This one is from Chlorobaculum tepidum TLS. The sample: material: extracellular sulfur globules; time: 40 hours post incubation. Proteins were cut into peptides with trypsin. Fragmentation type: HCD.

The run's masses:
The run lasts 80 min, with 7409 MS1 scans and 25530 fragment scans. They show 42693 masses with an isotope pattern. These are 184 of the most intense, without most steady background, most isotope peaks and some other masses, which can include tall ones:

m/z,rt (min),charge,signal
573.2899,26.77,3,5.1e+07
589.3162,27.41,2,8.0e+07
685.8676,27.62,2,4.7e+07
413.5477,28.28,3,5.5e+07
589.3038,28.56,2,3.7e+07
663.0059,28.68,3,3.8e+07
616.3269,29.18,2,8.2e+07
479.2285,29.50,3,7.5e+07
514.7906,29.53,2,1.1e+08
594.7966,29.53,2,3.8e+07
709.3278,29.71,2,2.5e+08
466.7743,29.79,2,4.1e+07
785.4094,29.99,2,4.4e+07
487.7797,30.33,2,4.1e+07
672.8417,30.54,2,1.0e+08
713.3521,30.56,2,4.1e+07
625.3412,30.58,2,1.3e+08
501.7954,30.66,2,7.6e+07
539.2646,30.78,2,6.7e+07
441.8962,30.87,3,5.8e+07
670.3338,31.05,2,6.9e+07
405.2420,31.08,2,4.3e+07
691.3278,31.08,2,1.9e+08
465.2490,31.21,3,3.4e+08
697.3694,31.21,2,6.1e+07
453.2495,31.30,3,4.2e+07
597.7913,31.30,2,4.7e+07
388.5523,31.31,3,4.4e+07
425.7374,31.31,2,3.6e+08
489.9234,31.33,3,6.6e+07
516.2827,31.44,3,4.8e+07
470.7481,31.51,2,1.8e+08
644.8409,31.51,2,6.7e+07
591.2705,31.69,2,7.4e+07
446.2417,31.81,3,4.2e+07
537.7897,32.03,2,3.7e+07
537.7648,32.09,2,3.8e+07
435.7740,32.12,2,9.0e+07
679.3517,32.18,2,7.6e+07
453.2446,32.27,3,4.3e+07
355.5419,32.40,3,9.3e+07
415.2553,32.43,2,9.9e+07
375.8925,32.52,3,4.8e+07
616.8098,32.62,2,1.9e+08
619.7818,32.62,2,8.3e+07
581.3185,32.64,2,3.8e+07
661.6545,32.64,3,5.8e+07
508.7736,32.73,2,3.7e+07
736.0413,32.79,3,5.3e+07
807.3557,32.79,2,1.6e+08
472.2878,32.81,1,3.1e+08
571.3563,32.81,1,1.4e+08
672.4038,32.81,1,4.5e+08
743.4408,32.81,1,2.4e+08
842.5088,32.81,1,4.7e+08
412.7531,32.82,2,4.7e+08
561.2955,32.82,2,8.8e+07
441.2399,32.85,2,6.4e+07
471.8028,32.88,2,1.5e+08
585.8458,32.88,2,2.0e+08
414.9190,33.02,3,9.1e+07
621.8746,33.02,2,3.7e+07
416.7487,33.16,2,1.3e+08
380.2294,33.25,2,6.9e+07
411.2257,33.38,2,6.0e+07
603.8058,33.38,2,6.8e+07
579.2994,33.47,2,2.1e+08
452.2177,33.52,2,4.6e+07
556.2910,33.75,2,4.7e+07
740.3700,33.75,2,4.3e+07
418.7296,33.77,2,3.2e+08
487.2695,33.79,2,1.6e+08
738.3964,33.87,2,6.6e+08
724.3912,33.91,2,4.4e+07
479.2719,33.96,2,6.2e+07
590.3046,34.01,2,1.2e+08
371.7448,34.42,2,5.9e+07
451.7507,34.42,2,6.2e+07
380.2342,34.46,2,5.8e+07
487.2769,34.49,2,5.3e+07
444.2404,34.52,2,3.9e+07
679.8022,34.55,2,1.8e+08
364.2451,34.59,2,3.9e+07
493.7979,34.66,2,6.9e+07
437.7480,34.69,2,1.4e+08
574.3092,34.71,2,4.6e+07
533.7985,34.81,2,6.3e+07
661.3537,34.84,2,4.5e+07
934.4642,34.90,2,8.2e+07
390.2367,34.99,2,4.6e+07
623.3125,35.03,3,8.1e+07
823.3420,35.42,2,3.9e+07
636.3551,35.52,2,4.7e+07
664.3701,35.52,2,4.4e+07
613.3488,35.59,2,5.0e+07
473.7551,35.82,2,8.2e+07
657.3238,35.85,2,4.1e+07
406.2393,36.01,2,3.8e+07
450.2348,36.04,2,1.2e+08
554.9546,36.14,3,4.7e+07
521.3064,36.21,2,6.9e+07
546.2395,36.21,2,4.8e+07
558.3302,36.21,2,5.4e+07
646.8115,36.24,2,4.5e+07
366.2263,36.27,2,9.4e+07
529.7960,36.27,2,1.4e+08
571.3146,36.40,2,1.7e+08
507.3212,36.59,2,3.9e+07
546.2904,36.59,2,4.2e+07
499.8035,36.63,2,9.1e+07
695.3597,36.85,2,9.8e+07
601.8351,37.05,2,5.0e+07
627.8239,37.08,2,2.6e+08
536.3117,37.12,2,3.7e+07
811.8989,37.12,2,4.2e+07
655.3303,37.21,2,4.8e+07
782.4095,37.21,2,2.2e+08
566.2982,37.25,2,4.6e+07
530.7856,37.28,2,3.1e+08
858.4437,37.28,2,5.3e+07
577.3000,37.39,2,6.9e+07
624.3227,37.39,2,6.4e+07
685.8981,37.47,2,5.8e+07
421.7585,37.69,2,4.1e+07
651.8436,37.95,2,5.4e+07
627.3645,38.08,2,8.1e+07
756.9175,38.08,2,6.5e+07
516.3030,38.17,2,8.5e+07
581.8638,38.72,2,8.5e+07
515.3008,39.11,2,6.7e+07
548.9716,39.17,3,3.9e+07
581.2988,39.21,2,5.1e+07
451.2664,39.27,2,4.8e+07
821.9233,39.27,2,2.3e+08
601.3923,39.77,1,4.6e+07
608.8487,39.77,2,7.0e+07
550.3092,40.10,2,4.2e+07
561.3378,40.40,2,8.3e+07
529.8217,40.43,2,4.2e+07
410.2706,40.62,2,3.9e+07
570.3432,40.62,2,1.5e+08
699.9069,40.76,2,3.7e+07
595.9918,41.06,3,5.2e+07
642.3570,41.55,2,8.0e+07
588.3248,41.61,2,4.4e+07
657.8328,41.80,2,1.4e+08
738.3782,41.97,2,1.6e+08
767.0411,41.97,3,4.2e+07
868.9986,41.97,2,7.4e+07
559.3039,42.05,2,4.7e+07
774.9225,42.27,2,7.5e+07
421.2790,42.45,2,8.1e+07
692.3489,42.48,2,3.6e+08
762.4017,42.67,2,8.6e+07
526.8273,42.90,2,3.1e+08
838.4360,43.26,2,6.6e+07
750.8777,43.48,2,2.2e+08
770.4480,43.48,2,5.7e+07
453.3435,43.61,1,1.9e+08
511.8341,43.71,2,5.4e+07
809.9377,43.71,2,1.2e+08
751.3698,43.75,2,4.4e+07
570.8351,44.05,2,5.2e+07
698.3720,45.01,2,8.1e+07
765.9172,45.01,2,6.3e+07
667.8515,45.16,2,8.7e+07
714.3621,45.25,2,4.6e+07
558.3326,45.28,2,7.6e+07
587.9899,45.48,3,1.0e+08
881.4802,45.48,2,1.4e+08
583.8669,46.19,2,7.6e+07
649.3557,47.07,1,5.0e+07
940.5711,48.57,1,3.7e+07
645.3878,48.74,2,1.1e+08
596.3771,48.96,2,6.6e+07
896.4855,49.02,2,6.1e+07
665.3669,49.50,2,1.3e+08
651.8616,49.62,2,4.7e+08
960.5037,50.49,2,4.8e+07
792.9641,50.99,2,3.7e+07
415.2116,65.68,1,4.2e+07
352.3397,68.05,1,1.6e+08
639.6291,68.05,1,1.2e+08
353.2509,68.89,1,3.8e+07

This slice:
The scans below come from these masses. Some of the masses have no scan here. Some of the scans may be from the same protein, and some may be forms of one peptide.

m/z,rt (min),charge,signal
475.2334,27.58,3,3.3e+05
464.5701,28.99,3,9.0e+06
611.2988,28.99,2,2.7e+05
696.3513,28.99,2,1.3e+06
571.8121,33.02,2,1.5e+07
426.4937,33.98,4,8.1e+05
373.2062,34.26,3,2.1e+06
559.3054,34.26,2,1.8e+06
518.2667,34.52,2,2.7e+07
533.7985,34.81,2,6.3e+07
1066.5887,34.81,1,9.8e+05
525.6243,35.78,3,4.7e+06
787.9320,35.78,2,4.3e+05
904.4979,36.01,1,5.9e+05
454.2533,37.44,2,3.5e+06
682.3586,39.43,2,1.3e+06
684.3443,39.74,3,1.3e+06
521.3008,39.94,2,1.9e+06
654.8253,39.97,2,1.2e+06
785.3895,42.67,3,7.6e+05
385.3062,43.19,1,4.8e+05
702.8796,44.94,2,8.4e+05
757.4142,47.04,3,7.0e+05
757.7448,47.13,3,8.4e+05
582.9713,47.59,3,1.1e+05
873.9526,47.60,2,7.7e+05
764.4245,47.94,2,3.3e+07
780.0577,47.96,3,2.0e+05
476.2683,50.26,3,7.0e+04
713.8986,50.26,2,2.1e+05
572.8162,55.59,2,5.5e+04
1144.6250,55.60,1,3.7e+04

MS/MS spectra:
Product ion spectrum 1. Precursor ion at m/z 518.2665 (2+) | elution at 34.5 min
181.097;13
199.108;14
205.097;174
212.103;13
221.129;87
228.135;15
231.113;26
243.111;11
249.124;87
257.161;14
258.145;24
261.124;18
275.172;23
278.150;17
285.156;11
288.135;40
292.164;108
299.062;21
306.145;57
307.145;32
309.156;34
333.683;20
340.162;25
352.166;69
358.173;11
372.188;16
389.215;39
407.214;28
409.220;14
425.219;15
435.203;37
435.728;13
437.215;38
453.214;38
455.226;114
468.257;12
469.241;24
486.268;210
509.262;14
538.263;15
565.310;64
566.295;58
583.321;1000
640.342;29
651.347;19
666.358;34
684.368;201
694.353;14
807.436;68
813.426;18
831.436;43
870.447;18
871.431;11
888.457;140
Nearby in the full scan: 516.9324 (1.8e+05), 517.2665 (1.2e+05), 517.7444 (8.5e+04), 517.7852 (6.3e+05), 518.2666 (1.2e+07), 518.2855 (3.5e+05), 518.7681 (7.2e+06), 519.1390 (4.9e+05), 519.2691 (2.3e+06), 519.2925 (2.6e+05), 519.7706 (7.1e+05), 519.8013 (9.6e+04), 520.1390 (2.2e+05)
Fragment assignments: 275.172 is y2+, 389.215 is y3+, 486.268 is y4+, 583.321 is y5+, 292.164 is y5++, 684.368 is y6+, 831.436 is y7+, 888.457 is y8+, 205.097 is b2+, 352.166 is b3+, 453.214 is b4+, 257.161 is y2-H2O+, 258.145 is y2-NH3+, 372.188 is y3-NH3+, 468.257 is y4-H2O+, 469.241 is y4-NH3+, 566.295 is y5-NH3+, 666.358 is y6-H2O+, 333.683 is y6-H2O++, 813.426 is y7-H2O+, 407.214 is y7-H2O++, 870.447 is y8-H2O+, 871.431 is y8-NH3+, 435.728 is y8-H2O++, 435.203 is b4-H2O+, 425.219 is a4+, 509.262 is parent-H2O++, 181.097 is internal-TP-H2O, 199.108 is internal-TP, 212.103 is internal-PN, 221.129 is internal-FT-CO, 231.113 is internal-FT-H2O, 243.111 is internal-NQ, 249.124 is internal-FT, 288.135 is internal-GFT-H2O, 306.145 is internal-GFT, 309.156 is internal-PPN, 340.162 is internal-PNQ, 437.215 is internal-PPNQ
Proposed sequence: FGFTPPNQK (99%)
From: Large ribosomal subunit protein uL15 (rplO, Q8KAJ0)

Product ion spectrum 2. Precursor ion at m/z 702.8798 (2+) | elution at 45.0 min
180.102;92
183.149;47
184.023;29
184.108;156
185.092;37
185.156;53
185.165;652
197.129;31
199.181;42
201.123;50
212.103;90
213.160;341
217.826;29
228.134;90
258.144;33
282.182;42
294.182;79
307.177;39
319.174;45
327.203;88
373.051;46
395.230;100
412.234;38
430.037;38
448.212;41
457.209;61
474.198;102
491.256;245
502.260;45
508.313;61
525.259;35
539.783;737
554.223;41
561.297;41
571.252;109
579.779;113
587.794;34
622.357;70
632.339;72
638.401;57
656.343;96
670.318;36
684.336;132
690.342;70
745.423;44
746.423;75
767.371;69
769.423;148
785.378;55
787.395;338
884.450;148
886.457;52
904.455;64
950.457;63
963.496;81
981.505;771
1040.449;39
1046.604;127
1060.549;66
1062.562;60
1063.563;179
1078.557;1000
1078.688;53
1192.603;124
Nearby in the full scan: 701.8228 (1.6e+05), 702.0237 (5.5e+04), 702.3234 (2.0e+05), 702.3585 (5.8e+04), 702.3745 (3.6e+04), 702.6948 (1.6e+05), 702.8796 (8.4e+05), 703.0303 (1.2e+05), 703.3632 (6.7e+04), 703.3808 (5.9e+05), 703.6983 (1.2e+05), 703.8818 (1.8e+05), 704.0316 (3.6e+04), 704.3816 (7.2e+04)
Fragment assignments: 294.182 is y2+, 395.230 is y3+, 508.313 is y4+, 622.357 is y5+, 769.423 is y6+, 884.450 is y7+, 981.505 is y8+, 491.256 is y8++, 1078.557 is y9+, 539.783 is y9++, 1192.603 is y10+, 213.160 is b2+, 327.203 is b3+, 963.496 is y8-H2O+, 1060.549 is y9-H2O+, 587.794 is y10-H2O++, 185.165 is a2+, 184.108 is internal-NP-CO, 212.103 is internal-NP, 228.134 is internal-IN, 457.209 is internal-PPDF, 474.198 is internal-PDFN, 571.252 is internal-PPDFN, 684.336 is internal-PPDFNI
Proposed sequence: VINPPDFNITFK (99%)
From: DUF4292 domain-containing protein (CT1212, Q8KD43)
Probably mixed in: SAAESGSLVTFGIVPSTPETR (3+), giving 502.260 is y4+, 690.342 is y6+, 787.395 is y7+, 886.457 is y8+

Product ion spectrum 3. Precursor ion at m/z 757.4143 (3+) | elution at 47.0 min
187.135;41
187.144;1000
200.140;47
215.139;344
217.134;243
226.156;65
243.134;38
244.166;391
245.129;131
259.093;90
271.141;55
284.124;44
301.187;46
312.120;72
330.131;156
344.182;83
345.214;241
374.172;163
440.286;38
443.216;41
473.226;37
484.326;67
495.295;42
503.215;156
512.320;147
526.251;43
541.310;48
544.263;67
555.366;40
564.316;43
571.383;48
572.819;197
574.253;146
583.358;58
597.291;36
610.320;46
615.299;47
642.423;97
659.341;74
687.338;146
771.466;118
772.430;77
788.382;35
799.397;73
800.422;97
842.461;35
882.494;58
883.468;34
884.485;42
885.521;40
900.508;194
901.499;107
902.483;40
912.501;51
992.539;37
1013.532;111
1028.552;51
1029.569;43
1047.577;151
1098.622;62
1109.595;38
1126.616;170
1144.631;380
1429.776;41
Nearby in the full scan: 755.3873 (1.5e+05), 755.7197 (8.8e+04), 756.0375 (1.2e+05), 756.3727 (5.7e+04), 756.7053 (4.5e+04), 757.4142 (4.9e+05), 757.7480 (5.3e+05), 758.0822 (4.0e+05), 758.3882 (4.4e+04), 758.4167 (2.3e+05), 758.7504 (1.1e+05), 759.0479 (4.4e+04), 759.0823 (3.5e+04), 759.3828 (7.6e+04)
Fragment assignments: 244.166 is y2+, 345.214 is y3+, 571.383 is y5+, 642.423 is y6+, 771.466 is y7+, 900.508 is y8+, 1047.577 is y9+, 1144.631 is y10+, 572.819 is y10++, 1028.552 is y19++, 215.139 is b2+, 344.182 is b3+, 473.226 is b4+, 544.263 is b5+, 615.299 is b6+, 842.461 is b8+, 1013.532 is b10+, 1126.616 is b11+, 226.156 is y2-H2O+, 440.286 is y4-H2O+, 882.494 is y8-H2O+, 1029.569 is y9-H2O+, 526.251 is b5-H2O+, 597.291 is b6-H2O+, 1109.595 is b11-NH3+, 187.144 is a2+, 1098.622 is a11+, 200.140 is internal-AK, 217.134 is internal-PF-CO, 243.134 is internal-LE, 245.129 is internal-PF, 259.093 is internal-EE, 271.141 is internal-VNG, 312.120 is internal-EEA-H2O, 330.131 is internal-EEA, 374.172 is internal-PFE, 443.216 is internal-LEEA, 503.215 is internal-PFEE, 574.253 is internal-PFEEA, 687.338 is internal-PFEEAL
Proposed sequence: TLEEAAKVNGLPFEEALLTPK (99%)
From: Large ribosomal subunit protein uL15 (rplO, Q8KAJ0)

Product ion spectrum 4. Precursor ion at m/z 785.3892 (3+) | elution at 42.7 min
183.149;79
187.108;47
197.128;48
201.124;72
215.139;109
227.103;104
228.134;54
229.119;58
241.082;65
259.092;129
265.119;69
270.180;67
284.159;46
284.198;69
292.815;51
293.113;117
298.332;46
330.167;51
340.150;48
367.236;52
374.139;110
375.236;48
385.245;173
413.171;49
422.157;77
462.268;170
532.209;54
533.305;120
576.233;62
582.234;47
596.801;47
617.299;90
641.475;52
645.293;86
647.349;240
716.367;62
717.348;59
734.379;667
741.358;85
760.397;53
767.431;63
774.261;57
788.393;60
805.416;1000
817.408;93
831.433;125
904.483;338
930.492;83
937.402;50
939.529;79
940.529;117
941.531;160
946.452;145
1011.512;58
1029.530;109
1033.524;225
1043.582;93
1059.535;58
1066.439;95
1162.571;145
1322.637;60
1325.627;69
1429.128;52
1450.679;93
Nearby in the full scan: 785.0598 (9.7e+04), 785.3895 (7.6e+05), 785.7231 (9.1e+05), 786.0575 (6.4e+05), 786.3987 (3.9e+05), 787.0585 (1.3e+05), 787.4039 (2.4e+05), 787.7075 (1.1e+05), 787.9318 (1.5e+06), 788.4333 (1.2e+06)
Fragment assignments: 375.236 is y3+, 462.268 is y4+, 533.305 is y5+, 647.349 is y6+, 734.379 is y7+, 805.416 is y8+, 904.483 is y9+, 1033.524 is y10+, 1162.571 is y11+, 1325.627 is y12+, 284.198 is b3+, 385.245 is b4+, 1029.530 is b10+, 1450.679 is b13+, 716.367 is y7-H2O+, 717.348 is y7-NH3+, 788.393 is y8-NH3+, 367.236 is b4-H2O+, 1011.512 is b10-H2O+, 197.128 is internal-LT-H2O, 201.124 is internal-TV, 215.139 is internal-LT, 227.103 is internal-PE, 229.119 is internal-EV, 241.082 is internal-EE-H2O, 259.092 is internal-EE, 265.119 is internal-YE-CO, 293.113 is internal-YE, 374.139 is internal-PEM(ox), 422.157 is internal-YEE, 532.209 is internal-PEM(ox)TG, 645.293 is internal-PEM(ox)TGL
Proposed sequence: VALTPEM(ox)TGLYEEVASNASTVR (99%)
From: DUF4292 domain-containing protein (CT1212, Q8KD43)

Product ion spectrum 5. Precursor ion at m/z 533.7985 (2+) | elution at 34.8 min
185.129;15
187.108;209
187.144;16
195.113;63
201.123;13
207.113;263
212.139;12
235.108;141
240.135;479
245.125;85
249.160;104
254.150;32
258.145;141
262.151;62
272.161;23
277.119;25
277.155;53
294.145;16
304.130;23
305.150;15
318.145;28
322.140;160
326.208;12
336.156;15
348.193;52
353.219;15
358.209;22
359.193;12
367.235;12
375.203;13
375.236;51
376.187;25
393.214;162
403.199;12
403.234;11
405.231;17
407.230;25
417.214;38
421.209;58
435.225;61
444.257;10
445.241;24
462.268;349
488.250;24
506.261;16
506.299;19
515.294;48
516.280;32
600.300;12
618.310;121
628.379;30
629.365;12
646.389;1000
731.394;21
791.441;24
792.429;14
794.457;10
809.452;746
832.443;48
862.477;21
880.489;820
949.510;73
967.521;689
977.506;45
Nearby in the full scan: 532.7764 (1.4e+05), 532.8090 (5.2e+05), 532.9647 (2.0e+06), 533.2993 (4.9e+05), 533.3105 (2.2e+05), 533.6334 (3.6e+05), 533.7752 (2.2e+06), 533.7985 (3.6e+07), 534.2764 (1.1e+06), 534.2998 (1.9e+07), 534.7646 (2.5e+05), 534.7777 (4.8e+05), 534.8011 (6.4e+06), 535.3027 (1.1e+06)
Fragment assignments: 262.151 is y2+, 375.236 is y3+, 462.268 is y4+, 646.389 is y6+, 809.452 is y7+, 405.231 is y7++, 880.489 is y8+, 967.521 is y9+, 187.108 is b2+, 258.145 is b3+, 421.209 is b4+, 245.125 is y2-NH3+, 358.209 is y3-NH3+, 444.257 is y4-H2O+, 445.241 is y4-NH3+, 515.294 is y5-H2O+, 628.379 is y6-H2O+, 629.365 is y6-NH3+, 791.441 is y7-H2O+, 792.429 is y7-NH3+, 862.477 is y8-H2O+, 949.510 is y9-H2O+, 240.135 is b3-H2O+, 403.199 is b4-H2O+, 516.280 is b5-H2O+, 393.214 is a4+, 185.129 is internal-IA, 201.123 is internal-SI, 207.113 is internal-AY-CO, 235.108 is internal-AY, 249.160 is internal-YI-CO, 254.150 is internal-IAS-H2O, 272.161 is internal-IAS, 277.155 is internal-YI, 304.130 is internal-SAY-H2O, 322.140 is internal-SAY, 348.193 is internal-AYI, 359.193 is internal-ASIS, 435.225 is internal-SAYI
Proposed sequence: VSAYIASISR (99%)
From: L-cysteine S-thiosulfotransferase subunit SoxA (soxA, Q8KDM7)

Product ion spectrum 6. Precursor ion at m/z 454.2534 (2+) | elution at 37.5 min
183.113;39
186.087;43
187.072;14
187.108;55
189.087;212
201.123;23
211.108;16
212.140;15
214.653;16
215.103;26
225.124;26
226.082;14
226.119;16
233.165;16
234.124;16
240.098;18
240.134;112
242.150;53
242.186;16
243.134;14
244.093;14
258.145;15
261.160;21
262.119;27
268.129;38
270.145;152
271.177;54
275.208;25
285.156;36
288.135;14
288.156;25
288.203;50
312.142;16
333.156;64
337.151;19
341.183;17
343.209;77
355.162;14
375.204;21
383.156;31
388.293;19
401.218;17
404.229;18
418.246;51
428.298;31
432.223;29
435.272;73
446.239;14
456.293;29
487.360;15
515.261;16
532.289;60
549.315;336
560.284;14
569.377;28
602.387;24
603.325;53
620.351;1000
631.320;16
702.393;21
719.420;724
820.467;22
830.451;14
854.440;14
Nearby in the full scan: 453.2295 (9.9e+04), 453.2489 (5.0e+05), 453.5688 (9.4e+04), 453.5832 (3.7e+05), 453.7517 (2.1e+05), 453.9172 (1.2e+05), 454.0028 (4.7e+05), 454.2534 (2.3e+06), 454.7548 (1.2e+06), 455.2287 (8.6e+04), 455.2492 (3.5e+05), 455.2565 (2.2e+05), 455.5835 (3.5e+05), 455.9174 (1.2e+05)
Fragment assignments: 288.203 is y2+, 435.272 is y3+, 549.315 is y4+, 620.351 is y5+, 719.420 is y6+, 820.467 is y7+, 189.087 is b2+, 288.156 is b3+, 271.177 is y2-NH3+, 418.246 is y3-NH3+, 532.289 is y4-NH3+, 603.325 is y5-NH3+, 702.393 is y6-NH3+, 270.145 is b3-H2O+, 341.183 is b4-H2O+, 183.113 is internal-TV-H2O, 186.087 is internal-AN, 201.123 is internal-TV, 233.165 is internal-FL-CO, 234.124 is internal-NF-CO, 261.160 is internal-FL, 262.119 is internal-NF, 285.156 is internal-VAN, 333.156 is internal-ANF, 375.204 is internal-NFL, 432.223 is internal-VANF, 446.239 is internal-ANFL
Proposed sequence: STVANFLR (99%)
From: Partitioning protein, ParB family (CT1851, Q8KBD7)

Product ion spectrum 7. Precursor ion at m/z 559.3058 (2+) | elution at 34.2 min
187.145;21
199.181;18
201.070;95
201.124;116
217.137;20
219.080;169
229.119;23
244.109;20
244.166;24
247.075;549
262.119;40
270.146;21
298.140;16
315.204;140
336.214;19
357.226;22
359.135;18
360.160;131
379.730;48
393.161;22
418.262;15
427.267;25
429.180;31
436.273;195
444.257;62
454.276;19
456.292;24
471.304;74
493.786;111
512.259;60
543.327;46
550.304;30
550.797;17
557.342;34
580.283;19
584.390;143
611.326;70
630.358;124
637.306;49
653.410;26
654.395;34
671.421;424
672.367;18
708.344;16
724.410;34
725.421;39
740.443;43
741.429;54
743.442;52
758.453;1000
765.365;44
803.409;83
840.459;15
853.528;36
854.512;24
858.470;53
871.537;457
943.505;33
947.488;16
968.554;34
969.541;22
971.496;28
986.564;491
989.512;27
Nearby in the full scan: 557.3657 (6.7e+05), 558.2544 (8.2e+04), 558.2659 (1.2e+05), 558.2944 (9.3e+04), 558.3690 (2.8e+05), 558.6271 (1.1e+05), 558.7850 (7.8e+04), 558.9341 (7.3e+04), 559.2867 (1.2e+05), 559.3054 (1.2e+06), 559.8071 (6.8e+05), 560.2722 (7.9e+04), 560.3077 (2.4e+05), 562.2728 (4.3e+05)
Fragment assignments: 315.204 is y3+, 471.304 is y4+, 584.390 is y5+, 671.421 is y6+, 336.214 is y6++, 758.453 is y7+, 379.730 is y7++, 871.537 is y8+, 436.273 is y8++, 986.564 is y9+, 493.786 is y9++, 247.075 is b2+, 360.160 is b3+, 803.409 is b7+, 971.496 is b9+, 201.124 is y2-NH3+, 454.276 is y4-NH3+, 653.410 is y6-H2O+, 654.395 is y6-NH3+, 740.443 is y7-H2O+, 741.429 is y7-NH3+, 853.528 is y8-H2O+, 854.512 is y8-NH3+, 427.267 is y8-H2O++, 968.554 is y9-H2O+, 969.541 is y9-NH3+, 429.180 is b4-H2O+, 219.080 is a2+, 943.505 is a9+, 550.304 is parent-H2O++, 550.797 is parent-NH3++, 229.119 is internal-DL, 357.226 is internal-SLR, 444.257 is internal-SSLR
Proposed sequence: MDLSSLRPAK (99%)
From: Large ribosomal subunit protein uL15 (rplO, Q8KAJ0)

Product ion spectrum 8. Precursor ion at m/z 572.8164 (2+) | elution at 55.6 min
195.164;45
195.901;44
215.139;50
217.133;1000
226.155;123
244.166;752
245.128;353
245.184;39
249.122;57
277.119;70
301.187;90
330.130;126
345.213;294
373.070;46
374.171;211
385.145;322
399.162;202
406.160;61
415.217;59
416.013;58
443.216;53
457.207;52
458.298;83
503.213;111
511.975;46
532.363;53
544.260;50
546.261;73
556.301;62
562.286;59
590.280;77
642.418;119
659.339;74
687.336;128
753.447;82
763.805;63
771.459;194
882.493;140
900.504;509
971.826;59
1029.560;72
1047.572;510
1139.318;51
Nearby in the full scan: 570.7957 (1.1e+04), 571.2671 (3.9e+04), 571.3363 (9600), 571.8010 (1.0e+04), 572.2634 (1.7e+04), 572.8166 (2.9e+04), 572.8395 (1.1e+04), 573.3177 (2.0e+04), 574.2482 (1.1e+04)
Compared with scan 3, the neutral mass is about 1125.60 Da lighter. Shared peaks include that scan's y2+, y3+, y6+, y7+, y8+ and y9+.
Fragment assignments: 244.166 is y2+, 345.213 is y3+, 458.298 is y4+, 642.418 is y6+, 771.459 is y7+, 900.504 is y8+, 1047.572 is y9+, 245.128 is b2+, 374.171 is b3+, 503.213 is b4+, 687.336 is b6+, 226.155 is y2-H2O+, 753.447 is y7-H2O+, 882.493 is y8-H2O+, 1029.560 is y9-H2O+, 217.133 is a2+, 659.339 is a6+, 215.139 is internal-LT, 249.122 is internal-FE-CO, 277.119 is internal-FE, 330.130 is internal-EEA, 406.160 is internal-FEE, 443.216 is internal-EEAL
Proposed sequence: PFEEALLTPK (99%)
From: Large ribosomal subunit protein uL15 (rplO, Q8KAJ0)

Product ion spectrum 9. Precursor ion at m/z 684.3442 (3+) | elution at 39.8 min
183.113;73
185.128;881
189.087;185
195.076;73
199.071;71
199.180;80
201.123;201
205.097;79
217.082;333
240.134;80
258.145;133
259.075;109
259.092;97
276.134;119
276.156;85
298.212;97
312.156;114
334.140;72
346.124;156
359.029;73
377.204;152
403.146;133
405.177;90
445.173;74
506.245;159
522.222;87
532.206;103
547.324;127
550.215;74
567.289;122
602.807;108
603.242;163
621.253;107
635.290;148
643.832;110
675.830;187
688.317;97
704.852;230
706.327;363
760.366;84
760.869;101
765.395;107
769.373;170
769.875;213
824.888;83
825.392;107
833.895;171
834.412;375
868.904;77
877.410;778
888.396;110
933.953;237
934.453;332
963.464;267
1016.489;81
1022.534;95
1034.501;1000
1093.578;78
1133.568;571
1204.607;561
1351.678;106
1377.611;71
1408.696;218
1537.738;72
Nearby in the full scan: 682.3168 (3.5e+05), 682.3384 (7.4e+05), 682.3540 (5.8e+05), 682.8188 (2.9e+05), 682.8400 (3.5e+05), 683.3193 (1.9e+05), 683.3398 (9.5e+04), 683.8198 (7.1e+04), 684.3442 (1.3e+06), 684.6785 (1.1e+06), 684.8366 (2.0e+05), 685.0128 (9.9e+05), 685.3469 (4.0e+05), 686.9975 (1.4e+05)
Fragment assignments: 276.156 is y2+, 377.204 is y3+, 506.245 is y4+, 635.290 is y5+, 706.327 is y6+, 963.464 is y8+, 1034.501 is y9+, 1133.568 is y10+, 567.289 is y10++, 1204.607 is y11+, 602.807 is y11++, 1351.678 is y12+, 1408.696 is y13+, 704.852 is y13++, 1537.738 is y14+, 769.373 is y14++, 833.895 is y15++, 877.410 is y16++, 933.953 is y17++, 185.128 is b2+, 298.212 is b3+, 258.145 is y2-H2O+, 688.317 is y6-H2O+, 1016.489 is y9-H2O+, 760.366 is y14-H2O++, 824.888 is y15-H2O++, 868.904 is y16-NH3++, 183.113 is internal-IS-H2O, 189.087 is internal-SE-CO, 199.071 is internal-SE-H2O, 201.123 is internal-IS, 205.097 is internal-GF, 217.082 is internal-SE, 259.092 is internal-EE, 276.134 is internal-GFA, 334.140 is internal-EGF, 346.124 is internal-SEE, 403.146 is internal-SEEG, 405.177 is internal-EGFA, 760.869 is y14-H2O++ isotope, 769.875 is y14++ isotope, 825.392 is y15-H2O++ isotope, 934.453 is y17++ isotope
Proposed sequence: ALISEEGFAVAEKAEETEK (99%)
From: Partitioning protein, ParB family (CT1851, Q8KBD7)

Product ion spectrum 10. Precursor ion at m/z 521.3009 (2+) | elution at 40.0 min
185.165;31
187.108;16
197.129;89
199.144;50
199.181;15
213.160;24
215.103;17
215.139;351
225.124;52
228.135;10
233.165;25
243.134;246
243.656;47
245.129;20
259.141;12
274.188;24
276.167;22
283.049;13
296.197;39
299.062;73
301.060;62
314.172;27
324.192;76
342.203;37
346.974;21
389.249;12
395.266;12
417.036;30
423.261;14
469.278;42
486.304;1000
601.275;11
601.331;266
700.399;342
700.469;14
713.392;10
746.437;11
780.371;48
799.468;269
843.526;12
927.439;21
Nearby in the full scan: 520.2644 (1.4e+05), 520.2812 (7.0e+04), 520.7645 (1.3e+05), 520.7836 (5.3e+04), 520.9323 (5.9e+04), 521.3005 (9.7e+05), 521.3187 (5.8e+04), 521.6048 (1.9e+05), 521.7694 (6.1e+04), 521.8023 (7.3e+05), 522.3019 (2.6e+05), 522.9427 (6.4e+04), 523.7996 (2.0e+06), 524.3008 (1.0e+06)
Fragment assignments: 276.167 is y2+, 389.249 is y3+, 486.304 is y4+, 243.656 is y4++, 601.331 is y5+, 700.399 is y6+, 799.468 is y7+, 243.134 is b2+, 342.203 is b3+, 259.141 is y2-NH3+, 469.278 is y4-NH3+, 225.124 is b2-H2O+, 324.192 is b3-H2O+, 423.261 is b4-H2O+, 215.139 is a2+, 185.165 is internal-LV-CO, 187.108 is internal-VD-CO, 199.144 is internal-VV, 213.160 is internal-LV, 215.103 is internal-VD, 314.172 is internal-VVD
Proposed sequence: ELVVDPLTR (99%)
From: DUF4292 domain-containing protein (CT1212, Q8KD43)

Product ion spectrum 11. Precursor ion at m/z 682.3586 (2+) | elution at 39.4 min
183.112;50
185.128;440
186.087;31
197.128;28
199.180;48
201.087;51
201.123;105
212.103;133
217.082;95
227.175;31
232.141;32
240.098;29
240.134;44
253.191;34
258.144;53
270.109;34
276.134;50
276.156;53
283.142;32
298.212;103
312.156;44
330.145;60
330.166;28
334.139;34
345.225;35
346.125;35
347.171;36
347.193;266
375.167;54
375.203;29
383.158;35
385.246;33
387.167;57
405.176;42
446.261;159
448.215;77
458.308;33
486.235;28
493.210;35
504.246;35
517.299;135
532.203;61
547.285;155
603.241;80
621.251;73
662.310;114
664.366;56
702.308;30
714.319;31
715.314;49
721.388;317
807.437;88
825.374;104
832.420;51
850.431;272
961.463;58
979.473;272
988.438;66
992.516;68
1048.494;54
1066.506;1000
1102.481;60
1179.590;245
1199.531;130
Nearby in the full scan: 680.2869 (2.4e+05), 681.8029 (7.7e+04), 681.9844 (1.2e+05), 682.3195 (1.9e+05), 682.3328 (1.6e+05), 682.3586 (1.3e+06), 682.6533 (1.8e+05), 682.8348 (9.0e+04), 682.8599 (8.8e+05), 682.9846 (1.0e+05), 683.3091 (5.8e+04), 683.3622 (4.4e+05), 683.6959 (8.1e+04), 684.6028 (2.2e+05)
Against scan 9, this peptide measures about 687.31 Da lighter. The peaks in common include that scan's b2+, b3+ and y2+. Moved by the same mass: scan 9's y9+ to 347.193 (y3+ here), y10+ to 446.261 (y4+ here), y11+ to 517.299 (y5+ here), y12+ to 664.366 (y6+ here), y13+ to 721.388 (y7+ here).
Fragment assignments: 276.156 is y2+, 347.193 is y3+, 446.261 is y4+, 517.299 is y5+, 664.366 is y6+, 721.388 is y7+, 850.431 is y8+, 979.473 is y9+, 1066.506 is y10+, 1179.590 is y11+, 185.128 is b2+, 298.212 is b3+, 385.246 is b4+, 258.144 is y2-H2O+, 330.166 is y3-NH3+, 832.420 is y8-H2O+, 961.463 is y9-H2O+, 1048.494 is y10-H2O+, 183.112 is internal-IS-H2O, 199.180 is internal-LI-CO, 201.087 is internal-AE, 201.123 is internal-IS, 217.082 is internal-SE, 227.175 is internal-LI, 276.134 is internal-GFA, 334.139 is internal-EGF, 346.125 is internal-SEE, 375.203 is internal-GFAV, 405.176 is internal-EGFA
Proposed sequence: ALISEEGFAVAEK (99%)
From: Partitioning protein, ParB family (CT1851, Q8KBD7)
Probably mixed in: GAGGEGQSFDILGR (2+), giving 186.087 is b3+, 232.141 is y2+, 345.225 is y3+, 458.308 is y4+, 807.437 is y7+, 992.516 is y9+

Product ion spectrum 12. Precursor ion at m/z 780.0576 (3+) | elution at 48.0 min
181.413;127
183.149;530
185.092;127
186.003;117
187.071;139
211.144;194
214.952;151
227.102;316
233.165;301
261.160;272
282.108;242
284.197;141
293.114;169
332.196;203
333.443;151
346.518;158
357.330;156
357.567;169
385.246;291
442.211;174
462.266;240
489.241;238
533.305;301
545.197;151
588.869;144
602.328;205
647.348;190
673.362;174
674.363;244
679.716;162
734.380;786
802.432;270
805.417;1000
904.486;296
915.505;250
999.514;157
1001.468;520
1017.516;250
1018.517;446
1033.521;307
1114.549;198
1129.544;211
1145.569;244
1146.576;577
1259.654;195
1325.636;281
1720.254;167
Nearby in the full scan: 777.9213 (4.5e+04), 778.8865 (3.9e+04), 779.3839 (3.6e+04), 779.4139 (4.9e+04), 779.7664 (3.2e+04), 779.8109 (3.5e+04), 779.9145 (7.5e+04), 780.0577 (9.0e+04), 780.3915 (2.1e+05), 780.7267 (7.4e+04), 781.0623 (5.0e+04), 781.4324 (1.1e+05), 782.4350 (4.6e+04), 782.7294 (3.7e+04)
Compared with scan 4, the neutral mass is about 15.99 Da lighter. The peaks in common include that scan's y4+, y5+, y6+, y7+, y8+, y9+, y10+ and y12+.
Fragment assignments: 462.266 is y4+, 533.305 is y5+, 647.348 is y6+, 734.380 is y7+, 805.417 is y8+, 904.486 is y9+, 1033.521 is y10+, 1325.636 is y12+, 284.197 is b3+, 385.246 is b4+
Proposed sequence: VALTPEMTGLYEEVASNASTVR (90%)
From: DUF4292 domain-containing protein (CT1212, Q8KD43)

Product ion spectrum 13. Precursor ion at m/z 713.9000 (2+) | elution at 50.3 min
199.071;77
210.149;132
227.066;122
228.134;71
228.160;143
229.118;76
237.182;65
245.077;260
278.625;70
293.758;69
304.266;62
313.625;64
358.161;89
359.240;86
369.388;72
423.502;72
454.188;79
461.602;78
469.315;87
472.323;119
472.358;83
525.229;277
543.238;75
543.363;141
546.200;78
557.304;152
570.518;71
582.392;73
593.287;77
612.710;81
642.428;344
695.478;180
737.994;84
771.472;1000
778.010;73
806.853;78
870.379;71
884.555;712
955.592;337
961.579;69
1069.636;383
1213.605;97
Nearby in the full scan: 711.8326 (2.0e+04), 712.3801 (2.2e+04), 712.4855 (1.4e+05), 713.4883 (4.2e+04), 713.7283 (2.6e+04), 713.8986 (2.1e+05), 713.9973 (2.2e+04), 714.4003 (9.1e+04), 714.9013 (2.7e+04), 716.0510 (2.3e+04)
Fragment assignments: 359.240 is y3+, 472.323 is y4+, 543.363 is y5+, 642.428 is y6+, 771.472 is y7+, 884.555 is y8+, 955.592 is y9+, 1069.636 is y10+, 245.077 is b2+, 358.161 is b3+, 543.238 is b5+, 227.066 is b2-H2O+, 525.229 is b5-H2O+, 228.134 is internal-LN, 229.118 is internal-DL
Proposed sequence: EDLNAIEVALALR (99%)
From: Partitioning protein, ParB family (CT1851, Q8KBD7)

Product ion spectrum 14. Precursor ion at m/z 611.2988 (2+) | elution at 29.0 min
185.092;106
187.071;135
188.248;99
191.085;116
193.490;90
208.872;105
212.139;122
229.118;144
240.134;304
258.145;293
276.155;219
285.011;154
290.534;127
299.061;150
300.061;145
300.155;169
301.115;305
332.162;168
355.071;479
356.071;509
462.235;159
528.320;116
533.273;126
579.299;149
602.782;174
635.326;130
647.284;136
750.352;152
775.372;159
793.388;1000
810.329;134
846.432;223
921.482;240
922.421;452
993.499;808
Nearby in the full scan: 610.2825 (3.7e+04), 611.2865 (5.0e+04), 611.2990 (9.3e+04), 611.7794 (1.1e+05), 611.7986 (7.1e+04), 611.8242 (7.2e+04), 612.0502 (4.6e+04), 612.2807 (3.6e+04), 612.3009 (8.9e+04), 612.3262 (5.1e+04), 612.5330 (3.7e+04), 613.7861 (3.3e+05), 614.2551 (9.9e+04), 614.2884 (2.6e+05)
Fragment assignments: 276.155 is y2+, 462.235 is y3+, 533.273 is y4+, 793.388 is y6+, 921.482 is y7+, 301.115 is b3+, 258.145 is y2-H2O+, 775.372 is y6-H2O+, 602.782 is parent-NH3++, 332.162 is internal-PYA, 647.284 is internal-PYAWE
Proposed sequence: NGEKPYAWEK (99%)
From: L-cysteine S-thiosulfotransferase subunit SoxA (soxA, Q8KDM7)

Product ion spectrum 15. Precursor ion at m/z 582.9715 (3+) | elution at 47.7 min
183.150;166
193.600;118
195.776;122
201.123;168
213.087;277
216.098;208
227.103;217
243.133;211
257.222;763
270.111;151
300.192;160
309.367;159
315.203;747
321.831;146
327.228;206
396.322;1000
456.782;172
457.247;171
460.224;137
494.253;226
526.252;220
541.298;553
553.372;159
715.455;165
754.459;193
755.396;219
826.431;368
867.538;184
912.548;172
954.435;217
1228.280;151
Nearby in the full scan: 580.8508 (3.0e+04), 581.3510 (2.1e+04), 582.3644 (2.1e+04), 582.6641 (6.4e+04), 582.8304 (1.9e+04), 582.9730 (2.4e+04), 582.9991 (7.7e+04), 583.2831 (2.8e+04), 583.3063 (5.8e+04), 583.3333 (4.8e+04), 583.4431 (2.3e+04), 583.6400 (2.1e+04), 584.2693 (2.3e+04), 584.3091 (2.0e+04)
Fragment assignments: 315.203 is y3+, 541.298 is y5+, 755.396 is y7+, 826.431 is y8+, 201.123 is y2-NH3+
Proposed sequence: M(ox)IETLFGIADVPEPAK (90%)
From: DUF4292 domain-containing protein (CT1212, Q8KD43)

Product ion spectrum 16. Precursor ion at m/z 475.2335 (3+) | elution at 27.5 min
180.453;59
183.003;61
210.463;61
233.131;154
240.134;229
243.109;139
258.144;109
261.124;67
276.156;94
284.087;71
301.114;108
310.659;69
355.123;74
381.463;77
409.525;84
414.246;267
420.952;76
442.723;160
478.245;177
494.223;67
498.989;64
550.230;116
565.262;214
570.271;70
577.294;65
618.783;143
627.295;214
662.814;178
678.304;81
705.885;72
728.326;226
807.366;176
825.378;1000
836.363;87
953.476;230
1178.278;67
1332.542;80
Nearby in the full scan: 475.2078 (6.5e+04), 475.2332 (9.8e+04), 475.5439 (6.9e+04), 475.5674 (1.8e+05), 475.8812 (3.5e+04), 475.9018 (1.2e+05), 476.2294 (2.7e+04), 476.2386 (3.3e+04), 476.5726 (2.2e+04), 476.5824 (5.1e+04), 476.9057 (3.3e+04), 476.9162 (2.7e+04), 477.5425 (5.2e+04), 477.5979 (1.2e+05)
Fragment assignments: 276.156 is y2+, 494.223 is y3+, 565.262 is y4+, 728.326 is y5+, 825.378 is y6+, 953.476 is y7+, 570.271 is y9++, 627.295 is y10++, 662.814 is y11++, 258.144 is y2-H2O+, 807.366 is y6-H2O+, 618.783 is y10-NH3++, 233.131 is internal-PY-CO, 243.109 is internal-ANG, 261.124 is internal-PY, 301.114 is internal-NGE, 550.230 is internal-PYAW(diox)
Proposed sequence: VANGEKPYAW(diox)EK (90%)
From: L-cysteine S-thiosulfotransferase subunit SoxA (soxA, Q8KDM7)

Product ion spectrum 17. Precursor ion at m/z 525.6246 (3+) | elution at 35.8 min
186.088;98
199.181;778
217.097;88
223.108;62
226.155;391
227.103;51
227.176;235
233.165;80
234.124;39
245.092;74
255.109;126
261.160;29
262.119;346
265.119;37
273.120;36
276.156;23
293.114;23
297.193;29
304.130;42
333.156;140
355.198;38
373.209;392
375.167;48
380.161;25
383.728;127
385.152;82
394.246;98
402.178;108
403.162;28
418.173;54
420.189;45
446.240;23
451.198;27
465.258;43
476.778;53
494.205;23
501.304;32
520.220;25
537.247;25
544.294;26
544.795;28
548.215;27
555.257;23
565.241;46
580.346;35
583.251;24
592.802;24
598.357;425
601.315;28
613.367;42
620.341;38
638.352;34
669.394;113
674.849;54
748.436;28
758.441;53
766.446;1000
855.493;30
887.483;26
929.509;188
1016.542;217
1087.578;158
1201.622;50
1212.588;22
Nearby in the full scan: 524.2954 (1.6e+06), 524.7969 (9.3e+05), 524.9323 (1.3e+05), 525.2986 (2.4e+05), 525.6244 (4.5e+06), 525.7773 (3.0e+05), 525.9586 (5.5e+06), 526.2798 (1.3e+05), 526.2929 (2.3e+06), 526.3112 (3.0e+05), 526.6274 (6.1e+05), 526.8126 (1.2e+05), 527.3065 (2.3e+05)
Fragment assignments: 276.156 is y2+, 373.209 is y3+, 501.304 is y4+, 598.357 is y5+, 669.394 is y6+, 766.446 is y7+, 383.728 is y7++, 929.509 is y8+, 465.258 is y8++, 1016.542 is y9+, 1087.578 is y10+, 544.294 is y10++, 1201.622 is y11+, 601.315 is y11++, 674.849 is y12++, 227.176 is b2+, 355.198 is y3-H2O+, 580.346 is y5-H2O+, 748.436 is y7-H2O+, 592.802 is y11-NH3++, 199.181 is a2+, 186.088 is internal-NA, 226.155 is internal-PK, 227.103 is internal-PE, 233.165 is internal-IF-CO, 234.124 is internal-FN-CO, 255.109 is internal-NAS-H2O, 261.160 is internal-IF, 262.119 is internal-FN, 273.120 is internal-NAS, 297.193 is internal-APK, 333.156 is internal-FNA, 394.246 is internal-PAPK, 420.189 is internal-FNAS, 446.240 is internal-IFNA, 620.341 is internal-PAPKPE, 544.795 is y10++ isotope
Proposed sequence: IIFNASYPAPKPEK (99%)
From: Uncharacterized protein (CT0828, Q8KE62)

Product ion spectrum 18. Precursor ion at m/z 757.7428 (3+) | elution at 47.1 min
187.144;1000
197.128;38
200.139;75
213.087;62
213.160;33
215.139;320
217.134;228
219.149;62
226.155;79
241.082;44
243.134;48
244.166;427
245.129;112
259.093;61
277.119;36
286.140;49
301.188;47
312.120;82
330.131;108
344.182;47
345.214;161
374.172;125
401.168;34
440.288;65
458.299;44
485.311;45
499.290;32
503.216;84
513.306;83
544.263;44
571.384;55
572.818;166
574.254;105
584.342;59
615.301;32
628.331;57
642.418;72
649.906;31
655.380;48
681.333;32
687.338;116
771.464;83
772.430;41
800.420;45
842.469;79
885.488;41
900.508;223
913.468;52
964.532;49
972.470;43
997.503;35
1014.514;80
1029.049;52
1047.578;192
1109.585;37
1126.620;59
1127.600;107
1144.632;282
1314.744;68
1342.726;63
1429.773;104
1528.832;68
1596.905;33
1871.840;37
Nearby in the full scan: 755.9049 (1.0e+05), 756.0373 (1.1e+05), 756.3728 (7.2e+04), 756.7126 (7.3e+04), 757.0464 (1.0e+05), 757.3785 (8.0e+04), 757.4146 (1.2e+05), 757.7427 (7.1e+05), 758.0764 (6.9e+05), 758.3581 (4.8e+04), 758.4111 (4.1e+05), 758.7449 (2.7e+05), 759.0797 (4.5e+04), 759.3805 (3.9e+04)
Relative to scan 3, the neutral mass is about 0.99 Da heavier. Recurring here: scan 3's y3+, y5+, y6+, y7+, y8+, y9+, y10+ and y10++. Moved by the same mass, divided by the ion's charge: scan 3's b10+ to 1014.514, b11+ to 1127.600, y19++ to 1029.049.
Fragment assignments: 244.166 is y2+, 345.214 is y3+, 458.299 is y4+, 571.384 is y5+, 642.418 is y6+, 771.464 is y7+, 900.508 is y8+, 1047.578 is y9+, 1144.632 is y10+, 572.818 is y10++, 1314.744 is y12+, 1429.773 is y13+, 1528.832 is y14+, 964.532 is y18++, 1029.049 is y19++, 215.139 is b2+, 344.182 is b3+, 544.263 is b5+, 615.301 is b6+, 842.469 is b8+, 1014.514 is b10+, 1127.600 is b11+, 226.155 is y2-H2O+, 440.288 is y4-H2O+, 1126.620 is y10-H2O+, 197.128 is b2-H2O+, 1109.585 is b11-H2O+, 187.144 is a2+, 200.139 is internal-AK, 217.134 is internal-PF-CO, 241.082 is internal-EE-H2O, 243.134 is internal-LE, 245.129 is internal-PF, 259.093 is internal-EE, 277.119 is internal-FE, 286.140 is internal-N(deam)GL, 312.120 is internal-EEA-H2O, 330.131 is internal-EEA, 374.172 is internal-PFE, 401.168 is internal-EEAA, 503.216 is internal-PFEE, 574.254 is internal-PFEEA, 687.338 is internal-PFEEAL
Proposed sequence: TLEEAAKVN(deam)GLPFEEALLTPK (98%)
From: Large ribosomal subunit protein uL15 (rplO, Q8KAJ0)

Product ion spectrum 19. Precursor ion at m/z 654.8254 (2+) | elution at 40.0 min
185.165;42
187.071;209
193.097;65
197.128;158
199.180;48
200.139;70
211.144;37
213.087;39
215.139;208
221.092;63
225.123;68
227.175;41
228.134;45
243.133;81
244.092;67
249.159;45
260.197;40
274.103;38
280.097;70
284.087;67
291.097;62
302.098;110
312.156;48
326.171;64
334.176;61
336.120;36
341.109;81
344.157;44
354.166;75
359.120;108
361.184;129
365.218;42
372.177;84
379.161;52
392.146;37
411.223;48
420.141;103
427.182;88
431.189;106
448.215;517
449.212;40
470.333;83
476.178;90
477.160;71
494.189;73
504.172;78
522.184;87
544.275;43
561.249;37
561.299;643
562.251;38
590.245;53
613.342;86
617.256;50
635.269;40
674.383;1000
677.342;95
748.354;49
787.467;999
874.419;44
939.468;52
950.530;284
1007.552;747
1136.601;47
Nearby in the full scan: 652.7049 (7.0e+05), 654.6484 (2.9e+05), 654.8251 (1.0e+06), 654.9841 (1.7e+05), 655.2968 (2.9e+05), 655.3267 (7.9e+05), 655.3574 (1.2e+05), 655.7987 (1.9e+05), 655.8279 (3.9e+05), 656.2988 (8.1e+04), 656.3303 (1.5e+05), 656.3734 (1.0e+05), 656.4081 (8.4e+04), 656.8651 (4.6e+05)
Fragment assignments: 361.184 is y3+, 448.215 is y4+, 561.299 is y5+, 674.383 is y6+, 787.467 is y7+, 950.530 is y8+, 1007.552 is y9+, 1136.601 is y10+, 302.098 is b3+, 359.120 is b4+, 522.184 is b5+, 635.269 is b6+, 748.354 is b7+, 344.157 is y3-NH3+, 431.189 is y4-NH3+, 544.275 is y5-NH3+, 284.087 is b3-H2O+, 341.109 is b4-H2O+, 504.172 is b5-H2O+, 617.256 is b6-H2O+, 274.103 is a3+, 494.189 is a5+, 187.071 is internal-GE, 193.097 is internal-GY-CO, 199.180 is internal-LL-CO, 221.092 is internal-GY, 227.175 is internal-LL, 244.092 is internal-GEG, 334.176 is internal-GYL
Proposed sequence: DGEGYLLISGER (99%)
From: Partitioning protein, ParB family (CT1851, Q8KBD7)

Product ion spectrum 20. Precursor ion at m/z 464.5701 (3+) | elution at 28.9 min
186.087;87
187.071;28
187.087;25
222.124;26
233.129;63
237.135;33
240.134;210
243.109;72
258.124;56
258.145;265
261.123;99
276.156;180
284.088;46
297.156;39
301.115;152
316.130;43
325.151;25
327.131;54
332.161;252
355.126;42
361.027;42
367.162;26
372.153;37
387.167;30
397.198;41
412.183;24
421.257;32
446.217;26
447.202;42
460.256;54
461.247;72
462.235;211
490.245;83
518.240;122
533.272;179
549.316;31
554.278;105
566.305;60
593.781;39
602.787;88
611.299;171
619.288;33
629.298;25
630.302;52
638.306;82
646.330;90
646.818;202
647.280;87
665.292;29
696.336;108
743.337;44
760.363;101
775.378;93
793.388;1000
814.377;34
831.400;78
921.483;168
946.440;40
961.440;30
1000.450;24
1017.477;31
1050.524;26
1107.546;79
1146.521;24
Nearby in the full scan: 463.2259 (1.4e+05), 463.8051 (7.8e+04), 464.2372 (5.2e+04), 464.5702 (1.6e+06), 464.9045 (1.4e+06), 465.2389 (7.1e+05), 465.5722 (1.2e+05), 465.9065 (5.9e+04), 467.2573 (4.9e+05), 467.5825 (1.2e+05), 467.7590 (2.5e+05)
Compared with scan 16, this peptide measures about 31.99 Da lighter. Recurring here: that scan's y2+. Shifted by that mass: that scan's y3+ to 462.235, y4+ to 533.272, y5+ to 696.336, y6+ to 793.388, y7+ to 921.483.
Fragment assignments: 276.156 is y2+, 462.235 is y3+, 533.272 is y4+, 696.336 is y5+, 793.388 is y6+, 397.198 is y6++, 921.483 is y7+, 461.247 is y7++, 1050.524 is y8+, 1107.546 is y9+, 554.278 is y9++, 611.299 is y10++, 646.818 is y11++, 258.145 is y2-H2O+, 775.378 is y6-H2O+, 602.787 is y10-NH3++, 638.306 is y11-NH3++, 325.151 is b4-NH3+, 186.087 is internal-AN, 187.071 is internal-GE, 233.129 is internal-PY-CO, 243.109 is internal-ANG, 258.124 is internal-AW, 261.123 is internal-PY, 301.115 is internal-NGE, 316.130 is internal-WE, 332.161 is internal-PYA, 372.153 is internal-ANGE, 387.167 is internal-AWE, 460.256 is internal-KPYA, 518.240 is internal-PYAW, 647.280 is internal-PYAWE
Proposed sequence: VANGEKPYAWEK (99%)
From: L-cysteine S-thiosulfotransferase subunit SoxA (soxA, Q8KDM7)

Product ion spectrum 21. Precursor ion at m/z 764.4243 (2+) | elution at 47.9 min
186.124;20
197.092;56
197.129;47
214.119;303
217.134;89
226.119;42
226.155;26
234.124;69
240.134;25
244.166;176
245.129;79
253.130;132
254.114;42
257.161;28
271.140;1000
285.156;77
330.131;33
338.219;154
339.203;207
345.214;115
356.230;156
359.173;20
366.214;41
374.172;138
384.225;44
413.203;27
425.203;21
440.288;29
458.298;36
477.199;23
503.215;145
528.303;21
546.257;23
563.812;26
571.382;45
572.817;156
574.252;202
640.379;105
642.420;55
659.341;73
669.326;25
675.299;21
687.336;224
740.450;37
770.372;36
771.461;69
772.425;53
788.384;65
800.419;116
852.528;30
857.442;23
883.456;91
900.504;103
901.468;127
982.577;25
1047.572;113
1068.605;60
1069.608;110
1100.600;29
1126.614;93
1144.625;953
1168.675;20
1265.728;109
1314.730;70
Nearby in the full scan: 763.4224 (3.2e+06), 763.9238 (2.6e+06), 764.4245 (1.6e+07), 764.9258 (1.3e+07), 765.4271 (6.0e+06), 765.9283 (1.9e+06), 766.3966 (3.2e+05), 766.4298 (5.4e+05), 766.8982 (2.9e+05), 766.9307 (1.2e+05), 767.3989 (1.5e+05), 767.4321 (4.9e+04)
Compared with scan 8, this peptide measures about 383.22 Da heavier. Recurring here: scan 8's y2+, y3+, y4+, y6+, y7+, y8+ and y9+.
Fragment assignments: 244.166 is y2+, 345.214 is y3+, 458.298 is y4+, 571.382 is y5+, 642.420 is y6+, 771.461 is y7+, 900.504 is y8+, 1047.572 is y9+, 1144.625 is y10+, 572.817 is y10++, 1314.730 is y12+, 214.119 is b2+, 271.140 is b3+, 384.225 is b4+, 226.155 is y2-H2O+, 440.288 is y4-H2O+, 1126.614 is y10-H2O+, 563.812 is y10-H2O++, 197.092 is b2-NH3+, 253.130 is b3-H2O+, 254.114 is b3-NH3+, 366.214 is b4-H2O+, 186.124 is a2+, 356.230 is a4+, 217.134 is internal-PF-CO, 245.129 is internal-PF, 285.156 is internal-NGL, 330.131 is internal-EEA, 374.172 is internal-PFE, 477.199 is internal-FEEA, 503.215 is internal-PFEE, 574.252 is internal-PFEEA, 687.336 is internal-PFEEAL
Proposed sequence: VNGLPFEEALLTPK (99%)
From: Large ribosomal subunit protein uL15 (rplO, Q8KAJ0)
Probably mixed in: NFPVSELVPLASPR (2+), giving 359.173 is b3+, 640.379 is y6+, 852.528 is y8+, 1068.605 is y10+

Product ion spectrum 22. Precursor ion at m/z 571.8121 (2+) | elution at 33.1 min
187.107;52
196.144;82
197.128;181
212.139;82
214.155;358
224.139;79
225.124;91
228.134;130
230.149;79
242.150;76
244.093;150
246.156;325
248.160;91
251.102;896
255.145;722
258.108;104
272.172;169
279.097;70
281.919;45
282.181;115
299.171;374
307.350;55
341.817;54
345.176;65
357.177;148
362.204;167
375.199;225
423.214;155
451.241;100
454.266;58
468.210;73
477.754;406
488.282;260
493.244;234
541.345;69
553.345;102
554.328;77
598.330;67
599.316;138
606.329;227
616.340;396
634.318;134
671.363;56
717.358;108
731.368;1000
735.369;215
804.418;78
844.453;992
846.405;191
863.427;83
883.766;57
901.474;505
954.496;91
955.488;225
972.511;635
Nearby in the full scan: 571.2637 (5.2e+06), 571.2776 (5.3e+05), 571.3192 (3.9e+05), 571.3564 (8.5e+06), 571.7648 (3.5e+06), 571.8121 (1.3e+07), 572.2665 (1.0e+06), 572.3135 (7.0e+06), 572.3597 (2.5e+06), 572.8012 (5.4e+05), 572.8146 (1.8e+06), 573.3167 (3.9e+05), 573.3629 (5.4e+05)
Fragment assignments: 246.156 is y2+, 375.199 is y3+, 488.282 is y4+, 616.340 is y5+, 731.368 is y6+, 844.453 is y7+, 972.511 is y8+, 299.171 is b3+, 598.330 is y5-H2O+, 599.316 is y5-NH3+, 954.496 is y8-H2O+, 955.488 is y8-NH3+, 477.754 is y8-H2O++, 214.155 is internal-QI-CO, 228.134 is internal-VQ, 242.150 is internal-QI, 244.093 is internal-DQ, 357.177 is internal-QID
Proposed sequence: AVQIDQIEAR (99%)
From: Partitioning protein, ParB family (CT1851, Q8KBD7)

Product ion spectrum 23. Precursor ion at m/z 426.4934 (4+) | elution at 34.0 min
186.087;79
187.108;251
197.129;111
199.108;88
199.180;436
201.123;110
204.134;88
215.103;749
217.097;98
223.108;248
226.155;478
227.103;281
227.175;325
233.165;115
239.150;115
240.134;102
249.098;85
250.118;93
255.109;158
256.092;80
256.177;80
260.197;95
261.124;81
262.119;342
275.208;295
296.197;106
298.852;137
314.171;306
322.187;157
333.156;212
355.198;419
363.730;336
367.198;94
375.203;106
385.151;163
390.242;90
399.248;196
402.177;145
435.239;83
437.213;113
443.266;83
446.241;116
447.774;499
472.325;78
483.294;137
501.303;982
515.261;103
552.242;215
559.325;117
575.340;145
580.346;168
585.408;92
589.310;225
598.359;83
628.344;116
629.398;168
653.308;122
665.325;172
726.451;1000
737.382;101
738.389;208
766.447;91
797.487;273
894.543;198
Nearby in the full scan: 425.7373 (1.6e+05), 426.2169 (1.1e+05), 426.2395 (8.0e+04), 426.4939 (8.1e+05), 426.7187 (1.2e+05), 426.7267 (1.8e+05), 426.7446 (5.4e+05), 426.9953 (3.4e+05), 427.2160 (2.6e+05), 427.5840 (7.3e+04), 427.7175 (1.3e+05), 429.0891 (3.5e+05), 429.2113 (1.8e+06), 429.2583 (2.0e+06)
Against scan 17, this peptide measures about 128.09 Da heavier. The peaks in common include that scan's b2+. Moved by the same mass: that scan's y3+ to 501.303 (y4+ here), y4+ to 629.398 (y5+ here), y5+ to 726.451 (y6+ here), y6+ to 797.487 (y7+ here), y7+ to 894.543 (y8+ here).
Fragment assignments: 275.208 is y2+, 501.303 is y4+, 629.398 is y5+, 726.451 is y6+, 363.730 is y6++, 797.487 is y7+, 399.248 is y7++, 894.543 is y8+, 447.774 is y8++, 298.852 is y8+++, 227.175 is b2+, 559.325 is b5+, 483.294 is y4-H2O+, 390.242 is y7-H2O++, 628.344 is b6-H2O+, 199.180 is a2+, 186.087 is internal-NA, 199.108 is internal-PE-CO, 226.155 is internal-PK, 227.103 is internal-PE, 261.124 is internal-YP, 262.119 is internal-FN, 333.156 is internal-FNA, 355.198 is internal-KPE, 375.203 is internal-IFN, 446.241 is internal-IFNA, 580.346 is internal-PKPEK
Proposed sequence: IIFNASYPAPKPEKK (99%)
From: Uncharacterized protein (CT0828, Q8KE62)

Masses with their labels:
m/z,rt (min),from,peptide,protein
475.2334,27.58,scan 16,VANGEKPYAW(diox)EK,soxA
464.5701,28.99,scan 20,VANGEKPYAWEK,soxA
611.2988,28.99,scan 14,NGEKPYAWEK,soxA
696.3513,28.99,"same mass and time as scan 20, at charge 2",VANGEKPYAWEK,soxA
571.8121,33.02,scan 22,AVQIDQIEAR,"Partitioning protein, ParB family (Q8KBD7)"
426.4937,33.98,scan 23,IIFNASYPAPKPEKK,Uncharacterized protein (Q8KE62)
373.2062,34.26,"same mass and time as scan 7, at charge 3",MDLSSLRPAK,rplO
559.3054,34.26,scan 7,MDLSSLRPAK,rplO
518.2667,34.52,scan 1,FGFTPPNQK,rplO
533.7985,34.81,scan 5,VSAYIASISR,soxA
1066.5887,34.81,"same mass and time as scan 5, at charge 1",VSAYIASISR,soxA
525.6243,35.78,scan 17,IIFNASYPAPKPEK,Uncharacterized protein (Q8KE62)
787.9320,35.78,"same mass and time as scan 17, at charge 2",IIFNASYPAPKPEK,Uncharacterized protein (Q8KE62)
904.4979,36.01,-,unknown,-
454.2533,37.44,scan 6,STVANFLR,"Partitioning protein, ParB family (Q8KBD7)"
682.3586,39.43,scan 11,ALISEEGFAVAEK,"Partitioning protein, ParB family (Q8KBD7)"
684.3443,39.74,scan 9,ALISEEGFAVAEKAEETEK,"Partitioning protein, ParB family (Q8KBD7)"
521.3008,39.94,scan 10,ELVVDPLTR,DUF4292 domain-containing protein (Q8KD43)
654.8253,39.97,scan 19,DGEGYLLISGER,"Partitioning protein, ParB family (Q8KBD7)"
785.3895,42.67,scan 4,VALTPEM(ox)TGLYEEVASNASTVR,DUF4292 domain-containing protein (Q8KD43)
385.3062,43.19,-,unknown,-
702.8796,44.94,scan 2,VINPPDFNITFK,DUF4292 domain-containing protein (Q8KD43)
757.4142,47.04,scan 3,TLEEAAKVNGLPFEEALLTPK,rplO
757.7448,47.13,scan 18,TLEEAAKVN(deam)GLPFEEALLTPK,rplO
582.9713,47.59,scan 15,M(ox)IETLFGIADVPEPAK,DUF4292 domain-containing protein (Q8KD43)
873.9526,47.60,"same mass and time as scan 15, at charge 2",M(ox)IETLFGIADVPEPAK,DUF4292 domain-containing protein (Q8KD43)
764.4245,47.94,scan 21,VNGLPFEEALLTPK,rplO
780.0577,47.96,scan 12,VALTPEMTGLYEEVASNASTVR,DUF4292 domain-containing protein (Q8KD43)
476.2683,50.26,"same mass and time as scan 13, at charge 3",EDLNAIEVALALR,"Partitioning protein, ParB family (Q8KBD7)"
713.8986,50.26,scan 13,EDLNAIEVALALR,"Partitioning protein, ParB family (Q8KBD7)"
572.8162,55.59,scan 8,PFEEALLTPK,rplO
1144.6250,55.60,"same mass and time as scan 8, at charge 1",PFEEALLTPK,rplO

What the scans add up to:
- Scans 1, 3, 7, 8, 18 and 21: 5 peptides of Large ribosomal subunit protein uL15 (rplO, Q8KAJ0). These scans cover residues 1-10, 63-71 and 151-171 of its 186 residues.
- Scans 2, 4, 10, 12 and 15: 4 peptides of DUF4292 domain-containing protein (CT1212, Q8KD43). These scans cover residues 53-74, 161-176, 200-208 and 272-283 of its 302 residues.
- Scans 5, 14, 16 and 20: 3 peptides of L-cysteine S-thiosulfotransferase subunit SoxA (soxA, Q8KDM7). These scans cover residues 139-150 and 156-165 of its 286 residues.
- Scans 6, 9, 11, 13, 19 and 22: 6 peptides of Partitioning protein, ParB family (CT1851, Q8KBD7). These scans cover residues 12-30, 81-92, 130-142, 164-171 and 245-254 of its 294 residues.
- Scans 17 and 23: 2 peptides of Uncharacterized protein (CT0828, Q8KE62). These scans cover residues 156-170 of its 337 residues.